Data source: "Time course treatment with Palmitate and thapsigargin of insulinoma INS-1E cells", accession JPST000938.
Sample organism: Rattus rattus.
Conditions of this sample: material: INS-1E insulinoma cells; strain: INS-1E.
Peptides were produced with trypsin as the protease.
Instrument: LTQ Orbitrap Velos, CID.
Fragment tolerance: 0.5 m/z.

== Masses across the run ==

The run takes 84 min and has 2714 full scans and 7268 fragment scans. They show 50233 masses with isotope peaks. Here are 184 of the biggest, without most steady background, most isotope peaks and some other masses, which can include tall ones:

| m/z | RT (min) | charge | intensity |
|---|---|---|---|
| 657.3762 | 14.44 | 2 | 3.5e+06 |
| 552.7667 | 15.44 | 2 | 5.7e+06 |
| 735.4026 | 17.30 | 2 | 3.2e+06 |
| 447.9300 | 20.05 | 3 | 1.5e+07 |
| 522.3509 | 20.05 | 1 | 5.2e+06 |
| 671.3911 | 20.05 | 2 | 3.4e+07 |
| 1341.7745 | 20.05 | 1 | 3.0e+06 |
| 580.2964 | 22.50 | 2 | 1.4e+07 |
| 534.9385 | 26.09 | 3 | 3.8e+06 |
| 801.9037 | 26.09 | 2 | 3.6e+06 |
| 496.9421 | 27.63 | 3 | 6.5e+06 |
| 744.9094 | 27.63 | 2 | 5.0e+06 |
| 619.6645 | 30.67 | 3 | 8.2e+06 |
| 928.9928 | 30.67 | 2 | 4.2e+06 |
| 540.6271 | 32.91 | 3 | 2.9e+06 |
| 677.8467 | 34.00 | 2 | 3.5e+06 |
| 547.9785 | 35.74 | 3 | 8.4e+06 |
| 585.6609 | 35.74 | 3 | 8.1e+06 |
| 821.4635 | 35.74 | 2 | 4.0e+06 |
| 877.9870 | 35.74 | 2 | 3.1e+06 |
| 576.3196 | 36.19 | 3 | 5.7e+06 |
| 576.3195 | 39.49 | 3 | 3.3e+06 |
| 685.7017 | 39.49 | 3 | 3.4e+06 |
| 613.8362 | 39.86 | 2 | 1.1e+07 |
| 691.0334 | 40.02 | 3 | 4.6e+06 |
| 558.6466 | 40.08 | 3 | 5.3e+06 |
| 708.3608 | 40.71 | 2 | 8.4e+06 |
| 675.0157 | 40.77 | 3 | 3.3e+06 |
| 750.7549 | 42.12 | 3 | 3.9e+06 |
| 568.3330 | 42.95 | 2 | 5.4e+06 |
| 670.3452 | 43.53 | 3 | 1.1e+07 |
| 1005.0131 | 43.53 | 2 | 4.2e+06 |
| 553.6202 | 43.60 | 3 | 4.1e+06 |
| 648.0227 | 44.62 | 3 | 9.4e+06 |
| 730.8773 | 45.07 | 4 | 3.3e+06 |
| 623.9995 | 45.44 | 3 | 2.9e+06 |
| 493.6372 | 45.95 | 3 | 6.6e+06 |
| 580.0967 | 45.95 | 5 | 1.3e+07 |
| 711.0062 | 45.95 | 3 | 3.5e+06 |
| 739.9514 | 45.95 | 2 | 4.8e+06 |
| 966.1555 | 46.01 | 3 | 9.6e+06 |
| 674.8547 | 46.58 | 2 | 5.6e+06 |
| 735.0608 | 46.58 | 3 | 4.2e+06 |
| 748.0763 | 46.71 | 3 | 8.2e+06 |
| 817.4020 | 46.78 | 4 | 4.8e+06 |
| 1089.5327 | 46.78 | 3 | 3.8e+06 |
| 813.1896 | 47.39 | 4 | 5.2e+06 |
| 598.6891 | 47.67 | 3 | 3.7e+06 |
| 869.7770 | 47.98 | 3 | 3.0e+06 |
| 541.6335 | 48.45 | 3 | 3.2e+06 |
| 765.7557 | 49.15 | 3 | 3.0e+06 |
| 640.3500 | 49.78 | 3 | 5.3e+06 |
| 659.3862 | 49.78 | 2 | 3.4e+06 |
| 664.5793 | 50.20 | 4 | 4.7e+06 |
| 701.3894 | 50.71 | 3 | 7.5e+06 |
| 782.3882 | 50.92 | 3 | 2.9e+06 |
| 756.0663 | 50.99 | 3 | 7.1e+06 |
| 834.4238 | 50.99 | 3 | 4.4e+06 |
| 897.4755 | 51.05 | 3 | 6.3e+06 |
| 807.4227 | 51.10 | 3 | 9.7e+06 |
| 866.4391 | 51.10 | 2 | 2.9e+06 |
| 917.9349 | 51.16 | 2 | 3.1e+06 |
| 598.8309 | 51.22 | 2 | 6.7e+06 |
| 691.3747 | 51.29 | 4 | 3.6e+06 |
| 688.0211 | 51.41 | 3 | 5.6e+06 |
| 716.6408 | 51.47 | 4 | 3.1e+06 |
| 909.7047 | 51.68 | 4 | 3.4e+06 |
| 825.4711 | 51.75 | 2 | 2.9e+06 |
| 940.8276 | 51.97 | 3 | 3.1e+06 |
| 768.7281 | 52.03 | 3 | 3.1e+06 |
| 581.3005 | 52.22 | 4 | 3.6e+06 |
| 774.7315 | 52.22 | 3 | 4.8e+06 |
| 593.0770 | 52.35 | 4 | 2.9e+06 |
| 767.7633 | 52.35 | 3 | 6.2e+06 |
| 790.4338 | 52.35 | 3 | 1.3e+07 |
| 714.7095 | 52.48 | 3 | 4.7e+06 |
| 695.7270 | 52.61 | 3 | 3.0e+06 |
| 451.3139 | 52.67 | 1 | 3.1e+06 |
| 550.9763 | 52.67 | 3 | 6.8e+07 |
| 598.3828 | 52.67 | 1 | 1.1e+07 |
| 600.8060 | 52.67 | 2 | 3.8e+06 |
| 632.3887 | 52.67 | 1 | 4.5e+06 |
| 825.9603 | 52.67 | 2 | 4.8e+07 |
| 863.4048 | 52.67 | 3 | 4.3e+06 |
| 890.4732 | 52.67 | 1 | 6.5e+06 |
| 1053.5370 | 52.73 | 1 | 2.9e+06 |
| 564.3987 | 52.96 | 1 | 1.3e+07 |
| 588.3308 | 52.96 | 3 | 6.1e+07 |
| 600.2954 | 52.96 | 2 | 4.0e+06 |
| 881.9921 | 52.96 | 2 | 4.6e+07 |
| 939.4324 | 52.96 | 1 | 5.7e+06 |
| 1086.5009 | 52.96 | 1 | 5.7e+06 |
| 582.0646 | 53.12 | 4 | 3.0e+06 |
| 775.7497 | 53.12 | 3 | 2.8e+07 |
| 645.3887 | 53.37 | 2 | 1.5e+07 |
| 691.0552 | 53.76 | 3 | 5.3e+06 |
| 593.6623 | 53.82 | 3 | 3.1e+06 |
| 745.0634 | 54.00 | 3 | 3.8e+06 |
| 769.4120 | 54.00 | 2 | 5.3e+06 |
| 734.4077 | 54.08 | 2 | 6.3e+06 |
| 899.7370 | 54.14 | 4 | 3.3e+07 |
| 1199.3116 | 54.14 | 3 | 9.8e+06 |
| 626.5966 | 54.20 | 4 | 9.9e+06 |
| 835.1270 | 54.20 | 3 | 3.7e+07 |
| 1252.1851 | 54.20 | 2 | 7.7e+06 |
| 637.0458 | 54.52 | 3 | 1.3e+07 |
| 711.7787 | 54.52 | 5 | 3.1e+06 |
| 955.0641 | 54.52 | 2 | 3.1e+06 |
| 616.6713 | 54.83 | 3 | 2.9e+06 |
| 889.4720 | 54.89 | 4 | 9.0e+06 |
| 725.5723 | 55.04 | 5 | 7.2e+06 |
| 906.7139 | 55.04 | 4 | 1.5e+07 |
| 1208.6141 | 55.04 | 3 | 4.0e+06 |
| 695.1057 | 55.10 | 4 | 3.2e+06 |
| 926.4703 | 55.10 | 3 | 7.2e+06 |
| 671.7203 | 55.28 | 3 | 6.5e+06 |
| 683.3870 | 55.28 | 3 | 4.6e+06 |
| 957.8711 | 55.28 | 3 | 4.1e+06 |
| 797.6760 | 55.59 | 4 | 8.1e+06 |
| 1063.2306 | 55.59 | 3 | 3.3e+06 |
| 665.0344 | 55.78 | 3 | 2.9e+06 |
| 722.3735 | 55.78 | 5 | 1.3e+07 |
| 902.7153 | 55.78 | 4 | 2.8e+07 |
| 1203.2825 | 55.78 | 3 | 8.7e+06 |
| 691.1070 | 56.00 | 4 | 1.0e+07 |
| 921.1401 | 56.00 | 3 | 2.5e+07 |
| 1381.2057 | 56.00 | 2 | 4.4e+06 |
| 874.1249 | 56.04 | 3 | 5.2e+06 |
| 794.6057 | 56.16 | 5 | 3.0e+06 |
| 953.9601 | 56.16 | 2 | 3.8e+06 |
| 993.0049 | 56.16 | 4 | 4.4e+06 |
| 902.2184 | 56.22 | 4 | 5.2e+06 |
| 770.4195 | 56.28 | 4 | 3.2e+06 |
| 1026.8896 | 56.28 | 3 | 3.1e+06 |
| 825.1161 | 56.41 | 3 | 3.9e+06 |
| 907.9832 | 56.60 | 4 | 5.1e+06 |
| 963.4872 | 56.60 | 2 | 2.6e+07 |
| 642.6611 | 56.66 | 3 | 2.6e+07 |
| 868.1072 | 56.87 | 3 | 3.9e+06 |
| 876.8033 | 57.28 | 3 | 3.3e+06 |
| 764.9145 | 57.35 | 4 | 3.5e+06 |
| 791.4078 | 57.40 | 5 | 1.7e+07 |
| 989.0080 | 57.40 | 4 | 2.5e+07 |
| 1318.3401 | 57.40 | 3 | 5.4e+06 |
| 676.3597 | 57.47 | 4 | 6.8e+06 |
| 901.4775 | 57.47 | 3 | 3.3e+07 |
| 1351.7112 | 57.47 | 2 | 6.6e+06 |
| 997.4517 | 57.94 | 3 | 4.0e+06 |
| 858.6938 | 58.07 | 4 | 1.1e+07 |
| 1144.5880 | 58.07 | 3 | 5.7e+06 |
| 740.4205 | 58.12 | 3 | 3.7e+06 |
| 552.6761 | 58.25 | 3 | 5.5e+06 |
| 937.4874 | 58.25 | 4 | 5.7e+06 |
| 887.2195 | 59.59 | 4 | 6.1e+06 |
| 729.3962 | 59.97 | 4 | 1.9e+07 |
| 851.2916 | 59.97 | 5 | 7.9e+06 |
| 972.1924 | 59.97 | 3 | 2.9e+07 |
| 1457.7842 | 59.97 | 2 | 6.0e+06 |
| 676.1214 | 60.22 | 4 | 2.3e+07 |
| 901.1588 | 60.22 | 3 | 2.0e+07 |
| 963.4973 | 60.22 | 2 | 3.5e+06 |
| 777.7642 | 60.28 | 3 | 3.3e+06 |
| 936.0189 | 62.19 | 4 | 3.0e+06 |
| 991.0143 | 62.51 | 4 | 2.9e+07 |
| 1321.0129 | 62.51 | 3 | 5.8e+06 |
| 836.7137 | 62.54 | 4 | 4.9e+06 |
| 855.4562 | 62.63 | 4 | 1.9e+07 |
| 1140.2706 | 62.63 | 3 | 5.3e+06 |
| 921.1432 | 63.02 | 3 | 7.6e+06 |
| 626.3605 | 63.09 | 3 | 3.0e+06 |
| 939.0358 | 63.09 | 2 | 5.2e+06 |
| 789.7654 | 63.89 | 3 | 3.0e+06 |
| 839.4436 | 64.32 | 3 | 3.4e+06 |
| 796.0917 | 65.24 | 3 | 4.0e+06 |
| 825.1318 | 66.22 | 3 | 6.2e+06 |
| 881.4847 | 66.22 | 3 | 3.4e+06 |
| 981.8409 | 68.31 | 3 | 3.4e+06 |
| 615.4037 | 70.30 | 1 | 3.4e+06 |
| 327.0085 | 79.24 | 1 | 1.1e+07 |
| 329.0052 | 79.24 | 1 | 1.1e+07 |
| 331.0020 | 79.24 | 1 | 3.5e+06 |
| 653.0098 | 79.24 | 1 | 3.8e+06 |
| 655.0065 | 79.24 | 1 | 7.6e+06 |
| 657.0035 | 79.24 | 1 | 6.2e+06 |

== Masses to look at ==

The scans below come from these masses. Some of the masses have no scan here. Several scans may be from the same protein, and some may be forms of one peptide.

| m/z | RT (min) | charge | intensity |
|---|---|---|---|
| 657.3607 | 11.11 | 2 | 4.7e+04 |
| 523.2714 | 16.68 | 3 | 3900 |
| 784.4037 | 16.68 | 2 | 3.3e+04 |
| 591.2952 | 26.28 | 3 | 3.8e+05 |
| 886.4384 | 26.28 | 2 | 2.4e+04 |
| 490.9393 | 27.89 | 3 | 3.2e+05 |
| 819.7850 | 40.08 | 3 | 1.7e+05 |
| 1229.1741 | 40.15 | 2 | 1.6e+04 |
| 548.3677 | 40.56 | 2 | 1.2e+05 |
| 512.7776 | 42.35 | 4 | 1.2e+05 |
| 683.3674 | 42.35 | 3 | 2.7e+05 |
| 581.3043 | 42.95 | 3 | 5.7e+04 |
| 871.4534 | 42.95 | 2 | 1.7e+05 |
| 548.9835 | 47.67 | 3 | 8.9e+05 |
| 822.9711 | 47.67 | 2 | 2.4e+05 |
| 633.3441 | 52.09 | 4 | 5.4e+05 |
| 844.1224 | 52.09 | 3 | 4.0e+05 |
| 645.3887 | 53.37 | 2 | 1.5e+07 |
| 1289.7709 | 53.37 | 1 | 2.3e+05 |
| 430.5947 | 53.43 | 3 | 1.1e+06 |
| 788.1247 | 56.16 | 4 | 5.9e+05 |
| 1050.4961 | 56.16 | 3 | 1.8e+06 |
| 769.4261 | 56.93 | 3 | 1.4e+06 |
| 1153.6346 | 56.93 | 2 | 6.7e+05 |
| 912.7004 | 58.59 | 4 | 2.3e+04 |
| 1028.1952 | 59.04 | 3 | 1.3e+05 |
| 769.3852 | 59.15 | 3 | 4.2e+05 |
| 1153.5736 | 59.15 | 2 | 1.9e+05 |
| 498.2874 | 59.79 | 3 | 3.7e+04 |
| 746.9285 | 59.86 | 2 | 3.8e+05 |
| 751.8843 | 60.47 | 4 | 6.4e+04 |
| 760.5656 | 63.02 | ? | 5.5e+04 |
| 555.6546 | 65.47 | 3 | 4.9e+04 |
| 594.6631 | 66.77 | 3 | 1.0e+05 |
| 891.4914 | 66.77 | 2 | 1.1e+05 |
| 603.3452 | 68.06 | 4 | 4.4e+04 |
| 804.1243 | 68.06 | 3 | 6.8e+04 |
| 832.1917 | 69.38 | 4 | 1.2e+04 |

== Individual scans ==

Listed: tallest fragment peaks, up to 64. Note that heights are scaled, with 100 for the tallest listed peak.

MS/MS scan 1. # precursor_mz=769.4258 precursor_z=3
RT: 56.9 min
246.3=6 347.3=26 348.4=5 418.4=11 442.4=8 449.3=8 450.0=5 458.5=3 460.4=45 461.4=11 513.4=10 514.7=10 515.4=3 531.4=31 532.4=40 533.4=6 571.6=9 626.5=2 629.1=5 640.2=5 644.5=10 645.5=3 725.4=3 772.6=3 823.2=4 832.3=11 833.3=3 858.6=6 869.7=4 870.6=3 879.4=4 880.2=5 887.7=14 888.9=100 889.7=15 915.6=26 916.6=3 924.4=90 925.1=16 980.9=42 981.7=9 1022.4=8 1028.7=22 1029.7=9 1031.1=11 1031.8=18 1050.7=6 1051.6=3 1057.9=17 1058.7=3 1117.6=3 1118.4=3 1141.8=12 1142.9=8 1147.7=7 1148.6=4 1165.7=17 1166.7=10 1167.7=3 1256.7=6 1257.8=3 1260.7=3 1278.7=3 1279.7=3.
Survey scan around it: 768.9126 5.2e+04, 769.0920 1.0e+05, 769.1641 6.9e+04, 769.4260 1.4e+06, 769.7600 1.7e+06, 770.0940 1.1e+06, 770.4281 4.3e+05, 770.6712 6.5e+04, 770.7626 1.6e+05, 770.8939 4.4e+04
Peptide: (itraq8)-LNPQTGLIDYDQLALTAR
P(correct): 99%
Source protein: Serine hydroxymethyltransferase (Shmt2, A6HQW0, Rattus norvegicus)
Explained peaks: b13 2+ 888.9; b14 2+ 924.4; y4 460.4; b15 2+ 980.9; b2 532.4; y5 531.4; y3 347.3; b6 915.6; b7 1028.7; b17-H2O 2+ 1057.9; y10 1165.7; y8 887.7; b8 1141.8; b12 2+ 832.3; b16 2+ 1031.1; b1 418.4; y4 isotope 461.4; y10 isotope 1166.7; y6 644.5; y5-H2O 513.4; b7 isotope 1029.7; b8 2+ 571.6; b8 isotope 1142.9; y4-H2O 442.4; y10-H2O 1147.7; y9 1050.7; b2 isotope 533.4; y2 246.3; b5 858.6; b9 1256.7; b9 2+ 629.1; y11 2+ 640.2; b12-H2O 2+ 823.2; y9 isotope 1051.6; b6 isotope 916.6; y11 1278.7; y6 isotope 645.5; y7 772.6; b2-NH3 515.4; b9 isotope 1257.8; y6-H2O 626.5

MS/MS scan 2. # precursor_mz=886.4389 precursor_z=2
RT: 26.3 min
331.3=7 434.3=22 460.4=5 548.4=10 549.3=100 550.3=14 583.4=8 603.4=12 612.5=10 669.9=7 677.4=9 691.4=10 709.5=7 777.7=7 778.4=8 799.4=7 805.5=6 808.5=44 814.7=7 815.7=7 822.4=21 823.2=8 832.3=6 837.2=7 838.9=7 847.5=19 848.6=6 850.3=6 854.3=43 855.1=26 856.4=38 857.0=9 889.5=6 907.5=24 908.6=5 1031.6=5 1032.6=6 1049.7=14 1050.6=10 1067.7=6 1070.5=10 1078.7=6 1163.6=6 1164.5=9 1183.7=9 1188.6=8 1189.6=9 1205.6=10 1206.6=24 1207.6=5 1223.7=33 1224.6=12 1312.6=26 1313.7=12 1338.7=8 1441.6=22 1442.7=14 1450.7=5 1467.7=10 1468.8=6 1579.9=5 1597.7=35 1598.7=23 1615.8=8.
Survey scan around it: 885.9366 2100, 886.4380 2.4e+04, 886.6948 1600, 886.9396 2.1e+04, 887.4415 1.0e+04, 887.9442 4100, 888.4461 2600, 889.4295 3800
Peptide: (itraq8)-EDQTEYLEERR
P(correct): 99%
Source protein: Heat shock protein HSP 90-alpha (Hsp90aa1, P82995, Rattus norvegicus) (or a close relative)
Explained peaks: b2 549.3; b10 1597.7; y9 1223.7; b8 1312.6; y9-NH3 1206.6; b5 907.5; b10 isotope 1598.7; b1 434.3; b9 1441.6; y6-H2O 847.5; b2 isotope 550.3; b9 isotope 1442.7; y9 isotope 1224.6; b8 isotope 1313.7; y9-H2O 2+ 603.4; y9-H2O 1205.6; b6 1070.5; y8 2+ 548.4; y9 2+ 612.5; b7 1183.7; b3 677.4; b4 778.4; y10 1338.7; y2 331.3; b10 2+ 799.4; y10 2+ 669.9; y6-H2O isotope 848.6; b5-H2O 889.5; y3 460.4; y9-NH3 isotope 1207.6; b5 isotope 908.6; b10-H2O 1579.9

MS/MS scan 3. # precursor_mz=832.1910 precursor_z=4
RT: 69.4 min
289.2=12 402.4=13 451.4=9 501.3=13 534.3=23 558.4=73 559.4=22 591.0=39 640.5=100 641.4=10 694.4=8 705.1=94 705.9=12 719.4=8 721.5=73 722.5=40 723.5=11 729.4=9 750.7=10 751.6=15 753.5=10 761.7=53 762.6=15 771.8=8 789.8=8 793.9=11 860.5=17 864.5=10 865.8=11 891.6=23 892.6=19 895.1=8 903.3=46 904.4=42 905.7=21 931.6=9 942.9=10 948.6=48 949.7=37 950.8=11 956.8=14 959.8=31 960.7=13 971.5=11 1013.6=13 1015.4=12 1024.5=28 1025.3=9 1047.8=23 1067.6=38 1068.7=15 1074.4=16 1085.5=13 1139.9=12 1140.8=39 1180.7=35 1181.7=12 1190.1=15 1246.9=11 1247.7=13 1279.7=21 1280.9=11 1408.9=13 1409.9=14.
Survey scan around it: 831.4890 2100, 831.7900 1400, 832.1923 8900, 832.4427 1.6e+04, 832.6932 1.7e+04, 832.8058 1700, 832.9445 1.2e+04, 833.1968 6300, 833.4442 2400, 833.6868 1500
Peptide: (itraq8)-LM(ox)EPIYLVEIQC(cam)P(ox)EQVVGGIYGVLNR
P(correct): 65%
Source protein: Elongation factor 2 (Eef2, P05197, Rattus norvegicus), if the peptide is right
Explained peaks: b8 2+ 640.5; b9 2+ 705.1; y6 721.5; y5 558.4; b10 2+ 761.7; y9 948.6; y16 2+ 903.3; y6 isotope 722.5; b7 2+ 591.0; b6 1067.6; y9 isotope 949.7; b7 1180.7; y17 2+ 959.8; y18 2+ 1024.5; y10 1047.8; y8 891.6; y5 isotope 559.4; b8 1279.7; b6 isotope 1068.7; b9 isotope 1409.9; y4 501.3; b9 1408.9; y3 402.4; y2 289.2; b7 isotope 1181.7; b19 2+ 1246.9; b8 isotope 1280.9; b3 694.4

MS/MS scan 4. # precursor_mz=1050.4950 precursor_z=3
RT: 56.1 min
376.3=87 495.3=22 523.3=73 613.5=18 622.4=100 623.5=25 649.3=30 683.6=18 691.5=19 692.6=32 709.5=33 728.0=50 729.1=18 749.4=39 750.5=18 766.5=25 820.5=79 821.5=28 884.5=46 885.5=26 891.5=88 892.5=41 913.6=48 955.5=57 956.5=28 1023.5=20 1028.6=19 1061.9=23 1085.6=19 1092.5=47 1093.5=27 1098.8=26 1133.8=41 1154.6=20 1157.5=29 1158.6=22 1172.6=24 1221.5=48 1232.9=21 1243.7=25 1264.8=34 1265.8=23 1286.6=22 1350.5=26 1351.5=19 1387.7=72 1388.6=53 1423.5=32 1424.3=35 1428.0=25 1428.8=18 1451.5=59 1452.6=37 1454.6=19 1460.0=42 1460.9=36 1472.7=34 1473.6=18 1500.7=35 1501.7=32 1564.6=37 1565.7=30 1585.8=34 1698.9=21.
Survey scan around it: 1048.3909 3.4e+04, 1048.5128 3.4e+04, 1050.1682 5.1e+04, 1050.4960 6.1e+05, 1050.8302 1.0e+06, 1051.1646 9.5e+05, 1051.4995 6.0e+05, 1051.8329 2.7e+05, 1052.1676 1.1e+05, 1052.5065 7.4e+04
Peptide: (itraq8)-AFVSGFDGSAGTAIITEEHAAM(ox)W(diox)TDGR
P(correct): 85%
Source protein: Xaa-Pro aminopeptidase 1 (Xpnpep1, O54975, Rattus norvegicus)
Explained peaks: b3 622.4; b16-H2O 2+ 891.5; b1 376.3; b2 523.3; y26 2+ 1387.7; y12 1451.5; y8 955.5; b13-H2O 2+ 728.0; b6 913.6; y10 1221.5; y9 1092.5; y7 884.5; b25 2+ 1460.0; b20 2+ 1133.8; y12 isotope 1452.6; y13 1564.6; b13 1472.7; y24 2+ 1264.8; b14 1585.8; b4 709.5; y13 isotope 1565.7; y5-NH3 649.3; y8 isotope 956.5; y9 isotope 1093.5; y7 isotope 885.5; y11 1350.5; b10 1243.7; b3 isotope 623.5; b5 766.5; b9 1172.6; y20 2+ 1061.9; a2 495.3; b15 1698.9; b9-H2O 1154.6; y11 isotope 1351.5; b8 1085.6; b13-H2O 1454.6; b4-H2O 691.5; b7 1028.6; b13 isotope 1473.6

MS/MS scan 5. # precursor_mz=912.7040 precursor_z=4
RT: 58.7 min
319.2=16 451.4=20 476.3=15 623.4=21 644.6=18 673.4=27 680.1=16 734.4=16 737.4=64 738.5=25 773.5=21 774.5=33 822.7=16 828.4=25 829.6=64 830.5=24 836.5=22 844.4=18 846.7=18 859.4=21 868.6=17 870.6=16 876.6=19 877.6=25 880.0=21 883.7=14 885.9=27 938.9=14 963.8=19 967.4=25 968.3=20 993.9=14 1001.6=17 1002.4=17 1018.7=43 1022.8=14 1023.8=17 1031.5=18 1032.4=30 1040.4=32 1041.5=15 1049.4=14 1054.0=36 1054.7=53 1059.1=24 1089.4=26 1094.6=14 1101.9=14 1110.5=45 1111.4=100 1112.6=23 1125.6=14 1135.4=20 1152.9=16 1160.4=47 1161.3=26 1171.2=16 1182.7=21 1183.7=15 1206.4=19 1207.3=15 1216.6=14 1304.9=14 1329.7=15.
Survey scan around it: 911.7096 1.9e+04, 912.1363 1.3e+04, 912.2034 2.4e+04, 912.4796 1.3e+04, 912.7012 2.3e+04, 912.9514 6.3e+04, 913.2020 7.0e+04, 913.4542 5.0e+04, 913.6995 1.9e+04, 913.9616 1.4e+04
Peptide: unassigned

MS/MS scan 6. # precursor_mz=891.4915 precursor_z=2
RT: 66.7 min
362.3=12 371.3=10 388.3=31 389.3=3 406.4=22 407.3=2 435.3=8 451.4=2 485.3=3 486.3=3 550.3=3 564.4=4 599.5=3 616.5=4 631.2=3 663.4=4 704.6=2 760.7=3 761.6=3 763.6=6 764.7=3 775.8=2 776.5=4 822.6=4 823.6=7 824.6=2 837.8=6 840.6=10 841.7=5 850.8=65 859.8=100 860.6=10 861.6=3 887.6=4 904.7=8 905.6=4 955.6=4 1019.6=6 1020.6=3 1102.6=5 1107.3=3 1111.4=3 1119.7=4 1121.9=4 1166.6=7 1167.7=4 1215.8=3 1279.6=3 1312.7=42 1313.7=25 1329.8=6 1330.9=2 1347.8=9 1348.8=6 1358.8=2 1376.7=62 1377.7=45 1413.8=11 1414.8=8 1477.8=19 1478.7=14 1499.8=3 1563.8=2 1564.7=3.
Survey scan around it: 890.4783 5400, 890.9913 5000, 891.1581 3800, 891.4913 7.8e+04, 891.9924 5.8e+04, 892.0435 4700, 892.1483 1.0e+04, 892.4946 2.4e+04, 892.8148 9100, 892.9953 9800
Peptide: (itraq8)-TPLFDQIIDM(ox)LR
P(correct): 99%
Source protein: Delta-1-pyrroline-5-carboxylate synthase (Aldh18a1, A0A8I6AAN3, Rattus norvegicus)
Explained peaks: y11 1376.7; y11 isotope 1377.7; b1 406.4; b10-NH3 1477.8; b10-NH3 isotope 1478.7; b9 1347.8; y7 904.7; y3 435.3; y9 1166.6; b4 763.6; b9 isotope 1348.8; b9-H2O 1329.8; y8 1019.6; b7-NH3 1102.6; b3 616.5; y6 776.5; b7 1119.7; y9 isotope 1167.7; y7 isotope 905.6; y5 663.4; y8 isotope 1020.6; y4 550.3; b2-H2O 485.3; b8-NH3 1215.8; b4 isotope 764.7; b1 isotope 407.3; y11-H2O 1358.8

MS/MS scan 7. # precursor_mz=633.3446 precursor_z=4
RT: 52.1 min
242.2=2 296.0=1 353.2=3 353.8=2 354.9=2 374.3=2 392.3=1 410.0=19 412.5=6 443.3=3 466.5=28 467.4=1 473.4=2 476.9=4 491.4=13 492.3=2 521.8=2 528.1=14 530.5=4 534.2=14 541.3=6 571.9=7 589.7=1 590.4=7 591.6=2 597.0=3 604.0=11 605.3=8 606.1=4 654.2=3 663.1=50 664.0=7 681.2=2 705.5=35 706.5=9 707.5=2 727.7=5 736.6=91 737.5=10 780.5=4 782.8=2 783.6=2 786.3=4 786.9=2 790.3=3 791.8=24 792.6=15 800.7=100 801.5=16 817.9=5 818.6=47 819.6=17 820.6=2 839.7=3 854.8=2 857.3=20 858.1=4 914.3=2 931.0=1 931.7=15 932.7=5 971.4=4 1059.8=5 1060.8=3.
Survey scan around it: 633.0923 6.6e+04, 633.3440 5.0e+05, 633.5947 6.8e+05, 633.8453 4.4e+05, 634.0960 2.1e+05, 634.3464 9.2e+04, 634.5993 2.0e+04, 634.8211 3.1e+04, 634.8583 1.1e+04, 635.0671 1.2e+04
Peptide: (itraq8)-SVVDLIQFDQEEDTK(itraq8)R
P(correct): 99%
Source protein: Ufm1-specific protease 2 (Ufsp2, Q5XIB4, Rattus norvegicus)
Explained peaks: y10 2+ 800.7; y9 2+ 736.6; y8 2+ 663.1; b5 818.6; b4 705.5; b6 2+ 466.5; y11 2+ 857.3; b5 2+ 410.0; b5 isotope 819.6; b6 931.7; y10 3+ 534.2; b2 491.4; b8 2+ 604.0; b4 isotope 706.5; y4 2+ 412.5; b6 isotope 932.7; b7 1059.8; y5 2+ 476.9; b7 isotope 1060.8; y3 2+ 354.9; b2 isotope 492.3; b1 392.3

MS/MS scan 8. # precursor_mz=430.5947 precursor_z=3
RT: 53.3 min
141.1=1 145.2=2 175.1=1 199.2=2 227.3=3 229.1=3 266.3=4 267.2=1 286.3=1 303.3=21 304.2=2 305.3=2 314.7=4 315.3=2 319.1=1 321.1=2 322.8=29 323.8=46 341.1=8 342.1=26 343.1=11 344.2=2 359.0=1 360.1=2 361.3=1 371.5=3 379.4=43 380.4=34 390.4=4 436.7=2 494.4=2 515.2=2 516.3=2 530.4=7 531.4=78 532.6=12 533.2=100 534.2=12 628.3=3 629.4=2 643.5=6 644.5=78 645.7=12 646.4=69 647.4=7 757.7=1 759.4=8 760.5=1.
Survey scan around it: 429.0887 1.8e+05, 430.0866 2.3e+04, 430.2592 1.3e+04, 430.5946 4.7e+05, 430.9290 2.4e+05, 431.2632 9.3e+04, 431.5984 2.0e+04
Peptide: (itraq8)-LLILDDQR
P(correct): 99%
Source protein: Glucosylceramidase (Gba1, B2RYC9, Rattus norvegicus)
Explained peaks: y4 533.2; b3 644.5; b2 531.4; y5 646.4; y5 2+ 323.8; b4 2+ 379.4; b3 2+ 322.8; y2 303.3; b3 isotope 645.7; y4 isotope 534.2; b2 isotope 532.6; y6 759.4; y5 isotope 647.4; a1 390.4; y5-H2O 2+ 314.7; y5-H2O 628.3; b6 2+ 494.4; y4-H2O 515.2; y6 isotope 760.5

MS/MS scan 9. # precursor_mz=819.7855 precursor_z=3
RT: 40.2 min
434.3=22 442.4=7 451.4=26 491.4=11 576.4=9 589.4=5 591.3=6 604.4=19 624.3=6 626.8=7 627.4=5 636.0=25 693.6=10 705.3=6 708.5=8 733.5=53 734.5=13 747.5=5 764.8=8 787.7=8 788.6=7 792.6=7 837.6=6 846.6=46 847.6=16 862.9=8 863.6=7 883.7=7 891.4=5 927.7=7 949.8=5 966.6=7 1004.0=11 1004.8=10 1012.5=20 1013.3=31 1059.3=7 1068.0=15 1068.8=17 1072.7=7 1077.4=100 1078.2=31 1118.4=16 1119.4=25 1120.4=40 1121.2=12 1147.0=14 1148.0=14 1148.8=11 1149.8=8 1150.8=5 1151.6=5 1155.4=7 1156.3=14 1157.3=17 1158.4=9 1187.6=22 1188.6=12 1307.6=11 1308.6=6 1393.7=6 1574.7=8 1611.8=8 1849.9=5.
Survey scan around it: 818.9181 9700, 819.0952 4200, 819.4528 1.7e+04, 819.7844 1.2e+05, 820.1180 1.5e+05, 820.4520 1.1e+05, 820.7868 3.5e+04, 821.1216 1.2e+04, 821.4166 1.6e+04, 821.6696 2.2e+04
Peptide: (itraq8)-EGLELPEDEEEK(itraq8)K(itraq8)
P(correct): 99%
Source protein: Heat shock protein HSP 90-alpha (Hsp90aa1, P82995, Rattus norvegicus) (or a close relative)
Explained peaks: b4 733.5; b5 846.6; y1 451.4; y5 2+ 636.0; b8 1187.6; b1 434.3; y12 2+ 1012.5; b3 604.4; b5 isotope 847.6; b4 isotope 734.5; b8 isotope 1188.6; b2 491.4; y6 2+ 693.6; a3 576.4; b11 2+ 787.7; y8 1611.8; b11 1574.7; b7 1072.7; y2 2+ 442.4; y2 883.7; y10 2+ 927.7

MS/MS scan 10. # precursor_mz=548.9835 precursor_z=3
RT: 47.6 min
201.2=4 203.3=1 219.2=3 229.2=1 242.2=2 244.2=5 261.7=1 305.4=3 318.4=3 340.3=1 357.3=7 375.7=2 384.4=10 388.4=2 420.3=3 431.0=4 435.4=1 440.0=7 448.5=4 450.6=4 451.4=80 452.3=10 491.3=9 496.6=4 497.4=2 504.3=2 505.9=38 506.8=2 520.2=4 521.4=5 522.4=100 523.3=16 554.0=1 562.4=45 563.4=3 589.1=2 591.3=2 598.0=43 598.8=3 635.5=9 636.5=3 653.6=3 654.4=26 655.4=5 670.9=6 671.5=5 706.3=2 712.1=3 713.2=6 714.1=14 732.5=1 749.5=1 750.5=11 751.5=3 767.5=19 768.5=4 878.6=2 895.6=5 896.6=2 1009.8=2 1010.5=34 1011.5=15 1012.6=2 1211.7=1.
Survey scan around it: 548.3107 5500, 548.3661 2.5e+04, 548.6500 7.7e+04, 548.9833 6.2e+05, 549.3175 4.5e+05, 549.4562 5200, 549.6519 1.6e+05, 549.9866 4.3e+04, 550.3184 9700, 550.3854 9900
Peptide: (itraq8)-DAYLQDLAK(itraq8)
P(correct): 99%
Source protein: Surfeit 6 (Surf6, Q5BJZ4, Rattus norvegicus)
Explained peaks: y2 522.4; y1 451.4; b7 2+ 562.4; b8 2+ 598.0; b6 2+ 505.9; b6 1010.5; b3 654.4; b4 767.5; y2 isotope 523.3; b6 isotope 1011.5; y4 750.5; y1 isotope 452.3; b4 2+ 384.4; y3 635.5; b2 491.3; b5 895.6; b3 isotope 655.4; b4 isotope 768.5; b5 2+ 448.5; y6 2+ 496.6; y4 isotope 751.5; b1 420.3; y3 2+ 318.4; b5 isotope 896.6; y5 878.6

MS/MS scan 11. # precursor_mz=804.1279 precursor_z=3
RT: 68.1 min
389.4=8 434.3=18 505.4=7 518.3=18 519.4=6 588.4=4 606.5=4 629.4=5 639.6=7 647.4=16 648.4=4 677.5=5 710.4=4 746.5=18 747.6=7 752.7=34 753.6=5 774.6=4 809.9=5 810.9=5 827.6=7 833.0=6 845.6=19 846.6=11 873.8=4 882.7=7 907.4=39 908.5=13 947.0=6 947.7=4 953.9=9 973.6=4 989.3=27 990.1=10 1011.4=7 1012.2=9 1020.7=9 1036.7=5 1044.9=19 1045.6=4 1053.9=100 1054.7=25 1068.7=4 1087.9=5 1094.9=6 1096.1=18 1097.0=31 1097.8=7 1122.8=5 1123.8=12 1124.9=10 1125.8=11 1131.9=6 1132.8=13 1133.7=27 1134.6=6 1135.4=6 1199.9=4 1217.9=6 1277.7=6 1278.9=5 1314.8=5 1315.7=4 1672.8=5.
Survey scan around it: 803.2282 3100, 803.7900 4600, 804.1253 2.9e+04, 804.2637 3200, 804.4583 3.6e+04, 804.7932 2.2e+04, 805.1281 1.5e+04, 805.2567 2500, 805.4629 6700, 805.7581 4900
Peptide: (itraq8)-EATADDLIK(itraq8)VVEELTR
P(correct): 99%
Source protein: DNA damage-binding protein 1 (Ddb1, Q9ESW0, Rattus norvegicus)
Explained peaks: b6 907.4; y10 2+ 752.7; y15 2+ 989.3; b8 1133.7; y7 845.6; b1 434.3; y6 746.5; y4 518.3; y5 647.4; b6 isotope 908.5; y7 isotope 846.6; y14 2+ 953.9; b7 1020.7; y3 389.4; y6 isotope 747.6; b2 505.4; b11 2+ 882.7; y8 2+ 639.6; y7-H2O 827.6; b8 isotope 1134.6; b12 2+ 947.0; y8 1277.7; b10 2+ 833.0; y4 isotope 519.4; y5-H2O 629.4; y8 isotope 1278.9; b4 677.5; b3 606.5; y5 isotope 648.4; b3-H2O 588.4

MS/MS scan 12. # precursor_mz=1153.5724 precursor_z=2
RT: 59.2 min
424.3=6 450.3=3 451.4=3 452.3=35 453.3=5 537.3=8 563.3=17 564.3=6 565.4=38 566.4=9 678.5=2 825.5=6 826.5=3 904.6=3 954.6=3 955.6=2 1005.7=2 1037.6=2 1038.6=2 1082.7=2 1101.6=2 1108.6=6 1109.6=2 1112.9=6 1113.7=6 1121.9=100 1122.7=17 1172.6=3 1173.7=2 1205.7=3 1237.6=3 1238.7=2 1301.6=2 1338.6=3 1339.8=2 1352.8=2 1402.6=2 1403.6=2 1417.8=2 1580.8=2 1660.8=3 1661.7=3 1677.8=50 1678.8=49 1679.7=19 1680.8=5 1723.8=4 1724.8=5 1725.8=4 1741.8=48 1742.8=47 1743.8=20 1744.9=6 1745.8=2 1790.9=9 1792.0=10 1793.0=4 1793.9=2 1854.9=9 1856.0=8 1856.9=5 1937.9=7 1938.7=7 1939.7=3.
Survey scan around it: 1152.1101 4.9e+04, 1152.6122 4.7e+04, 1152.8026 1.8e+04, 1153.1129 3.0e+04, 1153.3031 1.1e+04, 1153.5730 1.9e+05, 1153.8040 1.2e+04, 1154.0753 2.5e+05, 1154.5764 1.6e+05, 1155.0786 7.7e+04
Peptide: (itraq8)-FIPNQTEAM(ox)EFDIFQR
P(correct): 99%
Source protein: Band 4.1-like protein 4B (Epb41l4b, B2RYE5, Rattus norvegicus)
Explained peaks: y14 1741.8; y14 isotope 1742.8; b2 565.4; b1 452.3; y4 563.3; b2 isotope 566.4; y15 1854.9; y15 isotope 1856.0; a2 537.3; a1 424.3; y4 isotope 564.3; y6 825.5; b13 1856.9; y14-NH3 1724.8; b1 isotope 453.3; y14-H2O 1723.8; b5 904.6; b8 1205.7; y9 1172.6; y7 954.6; y6 isotope 826.5; y3 450.3; y5 678.5; y11 isotope 1403.6; y8 1101.6; y7 isotope 955.6; y10 1301.6; y11 1402.6; b9 1352.8; y9 isotope 1173.7; b6 1005.7

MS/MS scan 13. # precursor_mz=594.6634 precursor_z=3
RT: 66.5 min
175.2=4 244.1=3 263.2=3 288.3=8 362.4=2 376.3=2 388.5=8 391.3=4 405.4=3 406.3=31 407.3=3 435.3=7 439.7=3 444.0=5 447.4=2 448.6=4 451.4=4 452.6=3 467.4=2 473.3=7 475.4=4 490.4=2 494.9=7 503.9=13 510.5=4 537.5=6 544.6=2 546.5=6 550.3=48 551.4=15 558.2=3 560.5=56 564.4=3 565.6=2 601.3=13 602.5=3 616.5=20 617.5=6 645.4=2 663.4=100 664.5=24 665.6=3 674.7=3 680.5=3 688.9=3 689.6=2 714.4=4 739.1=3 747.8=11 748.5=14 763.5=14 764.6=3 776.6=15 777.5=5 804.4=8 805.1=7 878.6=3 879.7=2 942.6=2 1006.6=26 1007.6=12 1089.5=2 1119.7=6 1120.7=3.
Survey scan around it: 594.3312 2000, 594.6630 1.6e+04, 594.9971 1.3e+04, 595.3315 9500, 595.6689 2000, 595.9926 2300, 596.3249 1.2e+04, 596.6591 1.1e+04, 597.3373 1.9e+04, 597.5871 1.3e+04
The same neutral mass as scan 6, in a different charge state and at about the same time. Recurring here: that scan's b1, b3, b4, b7, y3, y4, y5 and y6.
Peptide: (itraq8)-TPLFDQIIDM(ox)LR
P(correct): 99%
Source protein: Delta-1-pyrroline-5-carboxylate synthase (Aldh18a1, A0A8I6AAN3, Rattus norvegicus)
Explained peaks: y5 663.4; b7 2+ 560.5; y4 550.3; b1 406.3; b6 1006.6; y5 isotope 664.5; b3 616.5; y4 isotope 551.4; y6 776.6; b4 763.5; b6 2+ 503.9; b6 isotope 1007.6; b10 2+ 747.8; b11 2+ 804.4; y2 288.3; y3 435.3; b7 1119.7; b3 isotope 617.5; y6 isotope 777.5; y8 2+ 510.5; a2 475.4; y1 175.2; b5 878.6; b4 isotope 764.6; b1 isotope 407.3; b9 2+ 674.7; y11 2+ 688.9; b7 isotope 1120.7; y5-H2O 645.4; b5 isotope 879.7

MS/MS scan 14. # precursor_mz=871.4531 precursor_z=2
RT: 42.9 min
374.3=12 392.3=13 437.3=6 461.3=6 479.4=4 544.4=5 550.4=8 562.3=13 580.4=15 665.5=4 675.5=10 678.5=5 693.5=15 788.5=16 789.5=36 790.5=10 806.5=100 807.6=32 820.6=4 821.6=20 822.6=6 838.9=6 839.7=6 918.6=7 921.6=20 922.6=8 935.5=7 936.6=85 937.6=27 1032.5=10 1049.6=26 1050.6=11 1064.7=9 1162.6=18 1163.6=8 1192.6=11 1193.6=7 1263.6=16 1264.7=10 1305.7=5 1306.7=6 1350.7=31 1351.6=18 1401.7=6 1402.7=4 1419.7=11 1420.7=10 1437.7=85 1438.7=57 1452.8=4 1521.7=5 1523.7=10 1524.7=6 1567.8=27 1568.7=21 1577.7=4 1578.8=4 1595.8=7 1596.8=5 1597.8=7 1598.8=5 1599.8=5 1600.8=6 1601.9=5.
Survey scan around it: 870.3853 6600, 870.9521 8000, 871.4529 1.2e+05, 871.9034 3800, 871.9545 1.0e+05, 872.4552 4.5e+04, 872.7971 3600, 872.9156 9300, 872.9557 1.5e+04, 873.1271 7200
Peptide: (itraq8)-SSTIQDQQLFDR
P(correct): 99%
Source protein: Actin-binding protein WASF1 (Wasf1, Q5BJU7, Rattus norvegicus)
Explained peaks: y6 806.5; b6 936.6; y6 isotope 807.6; y11 1350.7; b6 isotope 937.6; b11 1567.8; y8 1049.6; b11 isotope 1568.7; b5 821.6; y7 921.6; y11 isotope 1351.6; y9 1162.6; y6-H2O 788.5; y10 1263.6; b4 693.5; b3 580.4; b3-H2O 562.3; b1 392.3; b8 1192.6; y8 isotope 1050.6; y8-NH3 1032.5; y10 isotope 1264.7; b4-H2O 675.5; b7 1064.7; y7 isotope 922.6; y9 isotope 1163.6; y4 550.4; b6-H2O 918.6; b8 isotope 1193.6; y3 437.3; b5 isotope 822.6; y5 678.5; b9 1305.7; b2 479.4; b10 1452.8; a4 665.5

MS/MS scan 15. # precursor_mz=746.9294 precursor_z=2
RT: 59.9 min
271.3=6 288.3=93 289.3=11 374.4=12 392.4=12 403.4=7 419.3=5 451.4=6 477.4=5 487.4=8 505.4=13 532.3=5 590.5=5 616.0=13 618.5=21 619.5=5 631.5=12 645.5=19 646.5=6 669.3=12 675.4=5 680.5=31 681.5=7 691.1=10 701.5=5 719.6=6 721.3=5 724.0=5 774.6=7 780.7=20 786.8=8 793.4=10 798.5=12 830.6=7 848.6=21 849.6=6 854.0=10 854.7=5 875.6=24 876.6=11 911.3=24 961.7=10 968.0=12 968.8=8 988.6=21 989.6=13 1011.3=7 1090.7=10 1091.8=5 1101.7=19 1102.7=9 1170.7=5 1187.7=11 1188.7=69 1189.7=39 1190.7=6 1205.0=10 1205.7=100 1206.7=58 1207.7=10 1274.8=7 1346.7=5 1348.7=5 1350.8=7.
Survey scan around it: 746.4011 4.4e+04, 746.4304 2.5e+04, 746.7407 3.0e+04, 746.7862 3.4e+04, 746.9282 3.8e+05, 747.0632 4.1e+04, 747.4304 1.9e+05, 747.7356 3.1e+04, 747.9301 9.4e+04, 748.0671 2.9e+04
Peptide: (itraq8)-SLLTEIEDLR
P(correct): 99%
Source protein: A-kinase anchoring protein 9 (Akap9, A0A0G2K548, Rattus norvegicus)
Explained peaks: b8 1205.7; y2 288.3; b8 isotope 1206.7; y7 875.6; b5 848.6; b3 618.5; y8 988.6; y9 1101.7; y5 645.5; y8 isotope 989.6; b2 505.4; b1 392.4; b8-H2O 1187.7; y7 isotope 876.6; b6 961.7; b7 1090.7; y9 isotope 1102.7; b2-H2O 487.4; y6 774.6; y3 403.4; b5-H2O 830.6; y2-NH3 271.3; b5 isotope 849.6; y5 isotope 646.5; b4 719.6; a3 590.5; b3 isotope 619.5; b4-H2O 701.5; b7 isotope 1091.8; a2 477.4; y4 532.3

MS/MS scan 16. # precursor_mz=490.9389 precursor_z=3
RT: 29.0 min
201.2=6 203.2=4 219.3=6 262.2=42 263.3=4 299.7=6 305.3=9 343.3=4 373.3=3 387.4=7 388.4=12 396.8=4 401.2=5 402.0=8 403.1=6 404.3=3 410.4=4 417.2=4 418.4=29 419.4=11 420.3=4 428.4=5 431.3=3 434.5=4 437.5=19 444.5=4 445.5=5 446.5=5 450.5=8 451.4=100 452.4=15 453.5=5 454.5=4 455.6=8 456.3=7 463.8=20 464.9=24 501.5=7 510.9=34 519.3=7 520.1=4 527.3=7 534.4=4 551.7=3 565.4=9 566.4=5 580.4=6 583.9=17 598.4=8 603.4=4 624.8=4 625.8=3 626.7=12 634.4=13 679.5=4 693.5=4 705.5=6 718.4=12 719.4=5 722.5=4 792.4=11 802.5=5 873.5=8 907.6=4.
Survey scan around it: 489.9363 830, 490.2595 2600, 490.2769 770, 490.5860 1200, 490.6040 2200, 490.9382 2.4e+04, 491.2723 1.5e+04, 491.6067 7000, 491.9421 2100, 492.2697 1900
Peptide: (itraq8)-QM(ox)DPLDK(itraq8)
P(correct): 50%
Next best: (itraq8)-PM(ox)NELDK(itraq8) (40%)
Source protein: Disks large-associated protein 1 (Dlgap1, P97836, Rattus norvegicus), if the peptide is right
Explained peaks (top candidate): y1 451.4; b6 2+ 510.9; y5-H2O 2+ 437.5; y1 isotope 452.4; b4 792.4; y5-H2O 873.5; b2 580.4; y3 679.5

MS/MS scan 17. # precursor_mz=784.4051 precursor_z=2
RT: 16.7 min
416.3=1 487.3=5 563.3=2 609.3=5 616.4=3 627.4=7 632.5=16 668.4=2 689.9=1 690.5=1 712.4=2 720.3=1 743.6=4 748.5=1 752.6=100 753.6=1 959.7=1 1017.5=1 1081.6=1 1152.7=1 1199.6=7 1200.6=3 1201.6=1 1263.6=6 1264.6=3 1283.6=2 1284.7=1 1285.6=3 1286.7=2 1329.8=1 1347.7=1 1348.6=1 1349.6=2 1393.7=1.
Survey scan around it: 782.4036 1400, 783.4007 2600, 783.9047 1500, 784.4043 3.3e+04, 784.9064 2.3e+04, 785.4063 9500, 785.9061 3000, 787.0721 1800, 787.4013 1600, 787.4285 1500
Peptide: (ac)-M(ox)DSQK(itraq8)EALQR
P(correct): 90%
Source protein: Fibronectin type III and SPRY domain containing 1-like (Fsd1l, A0A0G2JZ60, Rattus norvegicus)
Explained peaks: y8 2+ 632.5; y8 1263.6; y4 487.3; y8 isotope 1264.6; y5 616.4; y3 416.3; b6 1081.6

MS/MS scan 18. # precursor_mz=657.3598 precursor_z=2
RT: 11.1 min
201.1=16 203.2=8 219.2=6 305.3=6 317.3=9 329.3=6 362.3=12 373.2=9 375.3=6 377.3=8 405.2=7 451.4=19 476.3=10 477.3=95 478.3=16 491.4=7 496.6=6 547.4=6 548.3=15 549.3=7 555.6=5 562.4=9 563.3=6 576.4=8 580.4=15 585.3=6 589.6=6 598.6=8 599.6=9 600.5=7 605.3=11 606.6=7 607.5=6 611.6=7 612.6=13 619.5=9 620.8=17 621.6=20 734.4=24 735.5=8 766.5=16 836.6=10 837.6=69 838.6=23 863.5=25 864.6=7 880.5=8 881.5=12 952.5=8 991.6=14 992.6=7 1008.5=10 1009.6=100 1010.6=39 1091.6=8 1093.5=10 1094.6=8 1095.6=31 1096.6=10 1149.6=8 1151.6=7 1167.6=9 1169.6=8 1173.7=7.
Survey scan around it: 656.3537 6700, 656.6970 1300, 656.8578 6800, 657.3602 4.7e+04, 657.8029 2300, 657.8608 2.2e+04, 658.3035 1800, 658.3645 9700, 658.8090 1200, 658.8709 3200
Peptide: (itraq8)-GDAGEEK(itraq8)
P(correct): 99%
Source protein: Secretogranin-1 (Chgb, O35314, Rattus norvegicus)
Explained peaks: b2 477.3; y5 837.6; b6 863.5; b5 734.4; y5 isotope 838.6; y1 451.4; b2 isotope 478.3; y4 766.5; b3 548.3; y2 580.4; b1 362.3; b4 605.3; y2-H2O 562.4; b5 isotope 735.5; y6 952.5; b6 isotope 864.6; b3 isotope 549.3

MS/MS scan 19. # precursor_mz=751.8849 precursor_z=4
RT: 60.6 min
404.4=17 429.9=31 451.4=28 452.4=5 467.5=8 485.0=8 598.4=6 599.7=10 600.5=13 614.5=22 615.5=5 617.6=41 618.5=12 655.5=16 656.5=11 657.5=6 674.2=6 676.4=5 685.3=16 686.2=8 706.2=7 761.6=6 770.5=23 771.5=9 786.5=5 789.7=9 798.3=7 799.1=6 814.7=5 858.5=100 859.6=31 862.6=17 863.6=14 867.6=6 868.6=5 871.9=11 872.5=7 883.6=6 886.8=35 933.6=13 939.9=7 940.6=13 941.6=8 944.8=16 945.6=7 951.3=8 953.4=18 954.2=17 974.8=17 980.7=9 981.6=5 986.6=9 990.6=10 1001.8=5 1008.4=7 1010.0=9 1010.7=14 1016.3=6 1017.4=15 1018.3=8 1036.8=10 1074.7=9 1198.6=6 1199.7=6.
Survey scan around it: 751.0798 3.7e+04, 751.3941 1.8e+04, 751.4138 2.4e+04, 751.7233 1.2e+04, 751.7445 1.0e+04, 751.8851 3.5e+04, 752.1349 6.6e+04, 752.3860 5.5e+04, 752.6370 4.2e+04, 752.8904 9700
Peptide: (itraq8)-VTLDEAGNEGSW(diox)FYIQPFYK(itraq8)
P(correct): 85%
Source protein: Inositol 1,4,5-trisphosphate-gated calcium channel ITPR1 (Itpr1, P29994, Rattus norvegicus)
Explained peaks: y4 858.5; b9 2+ 617.6; y11 2+ 886.8; y4 2+ 429.9; y4 isotope 859.6; y1 451.4; y2 614.5; b14 2+ 953.4; b5 862.6; b1 404.4; b3-H2O 600.5; b6 933.6; b13 2+ 871.9; y14 2+ 1036.8; b7 990.6; b15 2+ 1010.0; y5 986.6; y12 2+ 951.3; y3 761.6; y2 isotope 615.5; y1 isotope 452.4

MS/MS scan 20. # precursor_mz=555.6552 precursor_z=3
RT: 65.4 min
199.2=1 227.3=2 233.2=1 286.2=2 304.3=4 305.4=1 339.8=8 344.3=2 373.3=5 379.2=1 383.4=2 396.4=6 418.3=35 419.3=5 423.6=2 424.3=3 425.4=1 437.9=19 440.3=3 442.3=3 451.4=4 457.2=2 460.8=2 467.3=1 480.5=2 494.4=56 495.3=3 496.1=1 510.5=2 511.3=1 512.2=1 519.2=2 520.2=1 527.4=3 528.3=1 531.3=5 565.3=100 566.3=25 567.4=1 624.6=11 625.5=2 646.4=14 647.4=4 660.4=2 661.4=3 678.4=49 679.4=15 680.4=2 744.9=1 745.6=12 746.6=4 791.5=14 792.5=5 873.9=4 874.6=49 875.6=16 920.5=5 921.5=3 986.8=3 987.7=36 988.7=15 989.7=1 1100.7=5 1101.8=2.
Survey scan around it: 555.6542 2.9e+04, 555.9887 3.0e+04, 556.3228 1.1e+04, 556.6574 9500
Peptide: (itraq8)-ILDVEIIFNER
P(correct): 99%
Source protein: RNA binding protein fox-1 homolog 2 (Rbfox2, A1A5R1, Rattus norvegicus)
Explained peaks: y4 565.3; b6 2+ 494.4; b5 874.6; y5 678.4; b6 987.7; y3 418.3; y4 isotope 566.3; b5 2+ 437.9; b5 isotope 875.6; b6 isotope 988.7; y5 isotope 679.4; b3 646.4; y6 791.5; b4 745.6; y10 2+ or b8 2+ 624.6; y5 2+ 339.8; y6 2+ 396.4; b2 531.3; y7 920.5; y6 isotope 792.5; y3 isotope 419.3; b7 1100.7; y2 304.3; b4 isotope 746.6; b3 isotope 647.4; y7 isotope 921.5; y5-NH3 661.4; y8 2+ 510.5; b7 isotope 1101.8; y7 2+ 460.8

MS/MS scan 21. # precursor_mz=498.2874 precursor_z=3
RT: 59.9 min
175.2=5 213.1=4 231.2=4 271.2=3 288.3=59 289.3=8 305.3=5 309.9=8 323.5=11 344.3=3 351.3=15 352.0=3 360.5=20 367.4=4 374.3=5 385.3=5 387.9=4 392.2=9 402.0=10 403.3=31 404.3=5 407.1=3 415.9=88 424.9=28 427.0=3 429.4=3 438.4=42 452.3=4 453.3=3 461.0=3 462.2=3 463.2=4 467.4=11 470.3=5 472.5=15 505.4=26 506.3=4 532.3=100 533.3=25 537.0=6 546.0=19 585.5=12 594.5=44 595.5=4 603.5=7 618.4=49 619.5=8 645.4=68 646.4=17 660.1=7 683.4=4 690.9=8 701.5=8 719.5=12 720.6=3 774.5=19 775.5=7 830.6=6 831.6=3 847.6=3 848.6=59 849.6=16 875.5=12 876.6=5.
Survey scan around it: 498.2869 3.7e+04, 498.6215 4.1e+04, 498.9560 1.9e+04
Same neutral mass as scan 15, in a different charge state and at about the same time. The peaks in common include that scan's b4, b5, y2, y3, y4, y5, y6 and y7.
Peptide: (itraq8)-SLLTEIEDLR
P(correct): 99%
Source protein: A-kinase anchoring protein 9 (Akap9, A0A0G2K548, Rattus norvegicus)
Explained peaks: y4 532.3; b5-H2O 2+ 415.9; y5 645.4; y2 288.3; b5 848.6; b3 618.4; b8-H2O 2+ 594.5; y7 2+ 438.4; y3 403.3; b5 2+ 424.9; b2 505.4; y4 isotope 533.3; b4 2+ 360.5; b7 2+ 546.0; y6 774.5; y5 isotope 646.4; b5 isotope 849.6; b6-H2O 2+ 472.5; b4 719.5; y7 875.5; y5 2+ 323.5; b1 392.2; b4-H2O 701.5; b3 isotope 619.5; b3 2+ 309.9; y6 isotope 775.5; b8 2+ 603.5; b5-H2O 830.6; y7 isotope 876.6; y3 isotope 404.3; y3-H2O 385.3; y1 175.2; b2 isotope 506.3; y6 2+ 387.9; b4 isotope 720.6; y2-NH3 271.2; b5-H2O isotope 831.6

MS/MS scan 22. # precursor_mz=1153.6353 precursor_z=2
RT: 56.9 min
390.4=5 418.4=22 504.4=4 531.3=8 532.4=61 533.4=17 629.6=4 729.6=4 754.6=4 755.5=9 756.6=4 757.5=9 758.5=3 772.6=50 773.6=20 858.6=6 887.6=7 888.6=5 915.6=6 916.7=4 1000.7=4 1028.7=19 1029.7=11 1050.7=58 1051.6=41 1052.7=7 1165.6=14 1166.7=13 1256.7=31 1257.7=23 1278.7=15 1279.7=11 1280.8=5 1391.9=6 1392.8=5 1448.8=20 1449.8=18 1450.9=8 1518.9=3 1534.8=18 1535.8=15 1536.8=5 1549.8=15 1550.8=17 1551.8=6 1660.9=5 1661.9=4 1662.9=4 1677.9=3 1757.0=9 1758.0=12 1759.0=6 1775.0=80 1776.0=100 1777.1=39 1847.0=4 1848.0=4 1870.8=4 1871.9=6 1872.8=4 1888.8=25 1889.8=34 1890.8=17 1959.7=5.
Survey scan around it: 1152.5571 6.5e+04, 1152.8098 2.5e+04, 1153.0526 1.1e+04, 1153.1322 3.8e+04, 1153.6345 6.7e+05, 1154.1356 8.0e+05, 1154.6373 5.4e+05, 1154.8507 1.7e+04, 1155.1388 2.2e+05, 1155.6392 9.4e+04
Same neutral mass as scan 1, at another charge and at about the same time. Shared peaks include scan 1's b6, b7, b9, y5, y7, y9, y10 and y11.
Peptide: (itraq8)-LNPQTGLIDYDQLALTAR
P(correct): 99%
Source protein: Serine hydroxymethyltransferase (Shmt2, A6HQW0, Rattus norvegicus)
Explained peaks: b13 1776.0; y16 1775.0; b2 532.4; y9 1050.7; y7 772.6; y9 isotope 1051.6; b13 isotope 1777.1; b9 1256.7; b9 isotope 1257.7; b1 418.4; y7 isotope 773.6; y13 1448.8; b7 1028.7; y13 isotope 1449.8; b11 1534.8; y14 isotope 1550.8; b2 isotope 533.4; b11 isotope 1535.8; y11 1278.7; y14 1549.8; y10 1165.6; b13-H2O 1758.0; b7 isotope 1029.7; y11 isotope 1279.7; b4 757.5; y16-H2O 1757.0; y7-NH3 755.5; y5 531.3; b5 858.6; b6 915.6; y15-NH3 1660.9; a1 390.4; y7-H2O 754.6; y15-NH3 isotope 1661.9; b14 1847.0; b14 isotope 1848.0; a2 504.4; b3 629.6; a4 729.6; a7 1000.7; b6 isotope 916.7; b12 1662.9; y7-NH3 isotope 756.6; b4 isotope 758.5; y15 1677.9

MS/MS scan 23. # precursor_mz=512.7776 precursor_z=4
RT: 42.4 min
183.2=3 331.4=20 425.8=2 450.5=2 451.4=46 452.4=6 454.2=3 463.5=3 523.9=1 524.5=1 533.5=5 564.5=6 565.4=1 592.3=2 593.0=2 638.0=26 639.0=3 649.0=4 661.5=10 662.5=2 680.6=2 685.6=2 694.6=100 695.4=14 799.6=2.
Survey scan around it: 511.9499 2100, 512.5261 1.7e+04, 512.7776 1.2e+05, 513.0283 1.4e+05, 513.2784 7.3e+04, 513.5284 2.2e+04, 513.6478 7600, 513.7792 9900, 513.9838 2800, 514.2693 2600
Peptide: (itraq8)-DLEEDHAC(cam)IPIK(itraq8)
P(correct): 99%
Source protein: Elongation factor 2 (Eef2, P05197, Rattus norvegicus)
Explained peaks: b9 2+ 694.6; y1 451.4; b8 2+ 638.0; y3 2+ 331.4; y3 661.5; y2 564.5; y1 isotope 452.4; b2 533.5; y2 isotope 565.4

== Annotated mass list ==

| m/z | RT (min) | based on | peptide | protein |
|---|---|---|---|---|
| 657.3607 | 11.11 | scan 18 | (itraq8)-GDAGEEK(itraq8) | Chgb |
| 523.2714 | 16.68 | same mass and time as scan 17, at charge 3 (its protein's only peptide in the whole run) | (ac)-M(ox)DSQK(itraq8)EALQR | Fsd1l (rests on one peptide) |
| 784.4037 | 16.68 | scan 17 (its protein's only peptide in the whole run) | (ac)-M(ox)DSQK(itraq8)EALQR | Fsd1l (rests on one peptide) |
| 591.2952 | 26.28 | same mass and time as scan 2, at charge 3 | (itraq8)-EDQTEYLEERR | Hsp90aa1 (or a close relative) |
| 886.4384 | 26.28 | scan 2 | (itraq8)-EDQTEYLEERR | Hsp90aa1 (or a close relative) |
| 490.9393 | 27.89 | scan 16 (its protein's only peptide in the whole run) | (itraq8)-QM(ox)DPLDK(itraq8) (only a guess) | Dlgap1, if the peptide is right (rests on one peptide) |
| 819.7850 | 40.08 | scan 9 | (itraq8)-EGLELPEDEEEK(itraq8)K(itraq8) | Hsp90aa1 (or a close relative) |
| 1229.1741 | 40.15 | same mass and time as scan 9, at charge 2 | (itraq8)-EGLELPEDEEEK(itraq8)K(itraq8) | Hsp90aa1 (or a close relative) |
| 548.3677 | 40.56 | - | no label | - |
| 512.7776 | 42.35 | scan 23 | (itraq8)-DLEEDHAC(cam)IPIK(itraq8) | Eef2 |
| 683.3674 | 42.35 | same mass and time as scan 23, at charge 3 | (itraq8)-DLEEDHAC(cam)IPIK(itraq8) | Eef2 |
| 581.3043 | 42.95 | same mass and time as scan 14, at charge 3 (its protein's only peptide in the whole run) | (itraq8)-SSTIQDQQLFDR | Wasf1 (rests on one peptide) |
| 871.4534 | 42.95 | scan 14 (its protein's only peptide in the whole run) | (itraq8)-SSTIQDQQLFDR | Wasf1 (rests on one peptide) |
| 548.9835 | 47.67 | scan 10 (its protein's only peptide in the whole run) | (itraq8)-DAYLQDLAK(itraq8) | Surf6 (rests on one peptide) |
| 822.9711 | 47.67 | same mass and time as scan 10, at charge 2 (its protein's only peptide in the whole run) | (itraq8)-DAYLQDLAK(itraq8) | Surf6 (rests on one peptide) |
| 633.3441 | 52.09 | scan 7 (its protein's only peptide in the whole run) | (itraq8)-SVVDLIQFDQEEDTK(itraq8)R | Ufsp2 (rests on one peptide) |
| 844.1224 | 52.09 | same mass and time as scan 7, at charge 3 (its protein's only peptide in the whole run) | (itraq8)-SVVDLIQFDQEEDTK(itraq8)R | Ufsp2 (rests on one peptide) |
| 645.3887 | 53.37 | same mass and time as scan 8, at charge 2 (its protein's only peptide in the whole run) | (itraq8)-LLILDDQR | Gba1 (rests on one peptide) |
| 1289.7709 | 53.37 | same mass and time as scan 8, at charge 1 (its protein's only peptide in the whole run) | (itraq8)-LLILDDQR | Gba1 (rests on one peptide) |
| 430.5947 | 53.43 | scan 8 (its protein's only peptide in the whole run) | (itraq8)-LLILDDQR | Gba1 (rests on one peptide) |
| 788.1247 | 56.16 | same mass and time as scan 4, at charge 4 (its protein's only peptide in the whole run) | (itraq8)-AFVSGFDGSAGTAIITEEHAAM(ox)W(diox)TDGR | Xpnpep1 (rests on one peptide) |
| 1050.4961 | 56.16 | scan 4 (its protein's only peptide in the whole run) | (itraq8)-AFVSGFDGSAGTAIITEEHAAM(ox)W(diox)TDGR | Xpnpep1 (rests on one peptide) |
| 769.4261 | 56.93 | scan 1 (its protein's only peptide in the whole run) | (itraq8)-LNPQTGLIDYDQLALTAR | Shmt2 (rests on one peptide) |
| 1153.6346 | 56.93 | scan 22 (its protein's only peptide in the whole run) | (itraq8)-LNPQTGLIDYDQLALTAR | Shmt2 (rests on one peptide) |
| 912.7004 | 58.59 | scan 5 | no label | - |
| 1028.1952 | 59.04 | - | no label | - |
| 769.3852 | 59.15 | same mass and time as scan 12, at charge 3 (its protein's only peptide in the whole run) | (itraq8)-FIPNQTEAM(ox)EFDIFQR | Epb41l4b (rests on one peptide) |
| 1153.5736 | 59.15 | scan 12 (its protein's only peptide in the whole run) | (itraq8)-FIPNQTEAM(ox)EFDIFQR | Epb41l4b (rests on one peptide) |
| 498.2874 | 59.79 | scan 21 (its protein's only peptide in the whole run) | (itraq8)-SLLTEIEDLR | Akap9 (rests on one peptide) |
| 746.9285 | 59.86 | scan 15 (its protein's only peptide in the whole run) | (itraq8)-SLLTEIEDLR | Akap9 (rests on one peptide) |
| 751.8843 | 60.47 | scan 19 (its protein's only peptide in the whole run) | (itraq8)-VTLDEAGNEGSW(diox)FYIQPFYK(itraq8) | Itpr1 (rests on one peptide) |
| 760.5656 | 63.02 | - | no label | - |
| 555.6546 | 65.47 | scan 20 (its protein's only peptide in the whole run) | (itraq8)-ILDVEIIFNER | Rbfox2 (rests on one peptide) |
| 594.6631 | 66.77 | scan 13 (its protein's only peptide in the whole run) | (itraq8)-TPLFDQIIDM(ox)LR | Aldh18a1 (rests on one peptide) |
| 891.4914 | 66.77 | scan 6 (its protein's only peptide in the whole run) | (itraq8)-TPLFDQIIDM(ox)LR | Aldh18a1 (rests on one peptide) |
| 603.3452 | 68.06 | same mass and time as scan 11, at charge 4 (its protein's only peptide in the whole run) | (itraq8)-EATADDLIK(itraq8)VVEELTR | Ddb1 (rests on one peptide) |
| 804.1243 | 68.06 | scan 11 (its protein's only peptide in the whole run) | (itraq8)-EATADDLIK(itraq8)VVEELTR | Ddb1 (rests on one peptide) |
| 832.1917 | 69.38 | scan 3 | (itraq8)-LM(ox)EPIYLVEIQC(cam)P(ox)EQVVGGIYGVLNR (uncertain) | Eef2, if the peptide is right |

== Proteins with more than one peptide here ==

- Scans 2 and 9: 2 peptides of Heat shock protein HSP 90-alpha (Hsp90aa1, P82995, Rattus norvegicus). These scans cover residues 192-202 and 548-560 of its 733 residues. Each could also come from a close relative.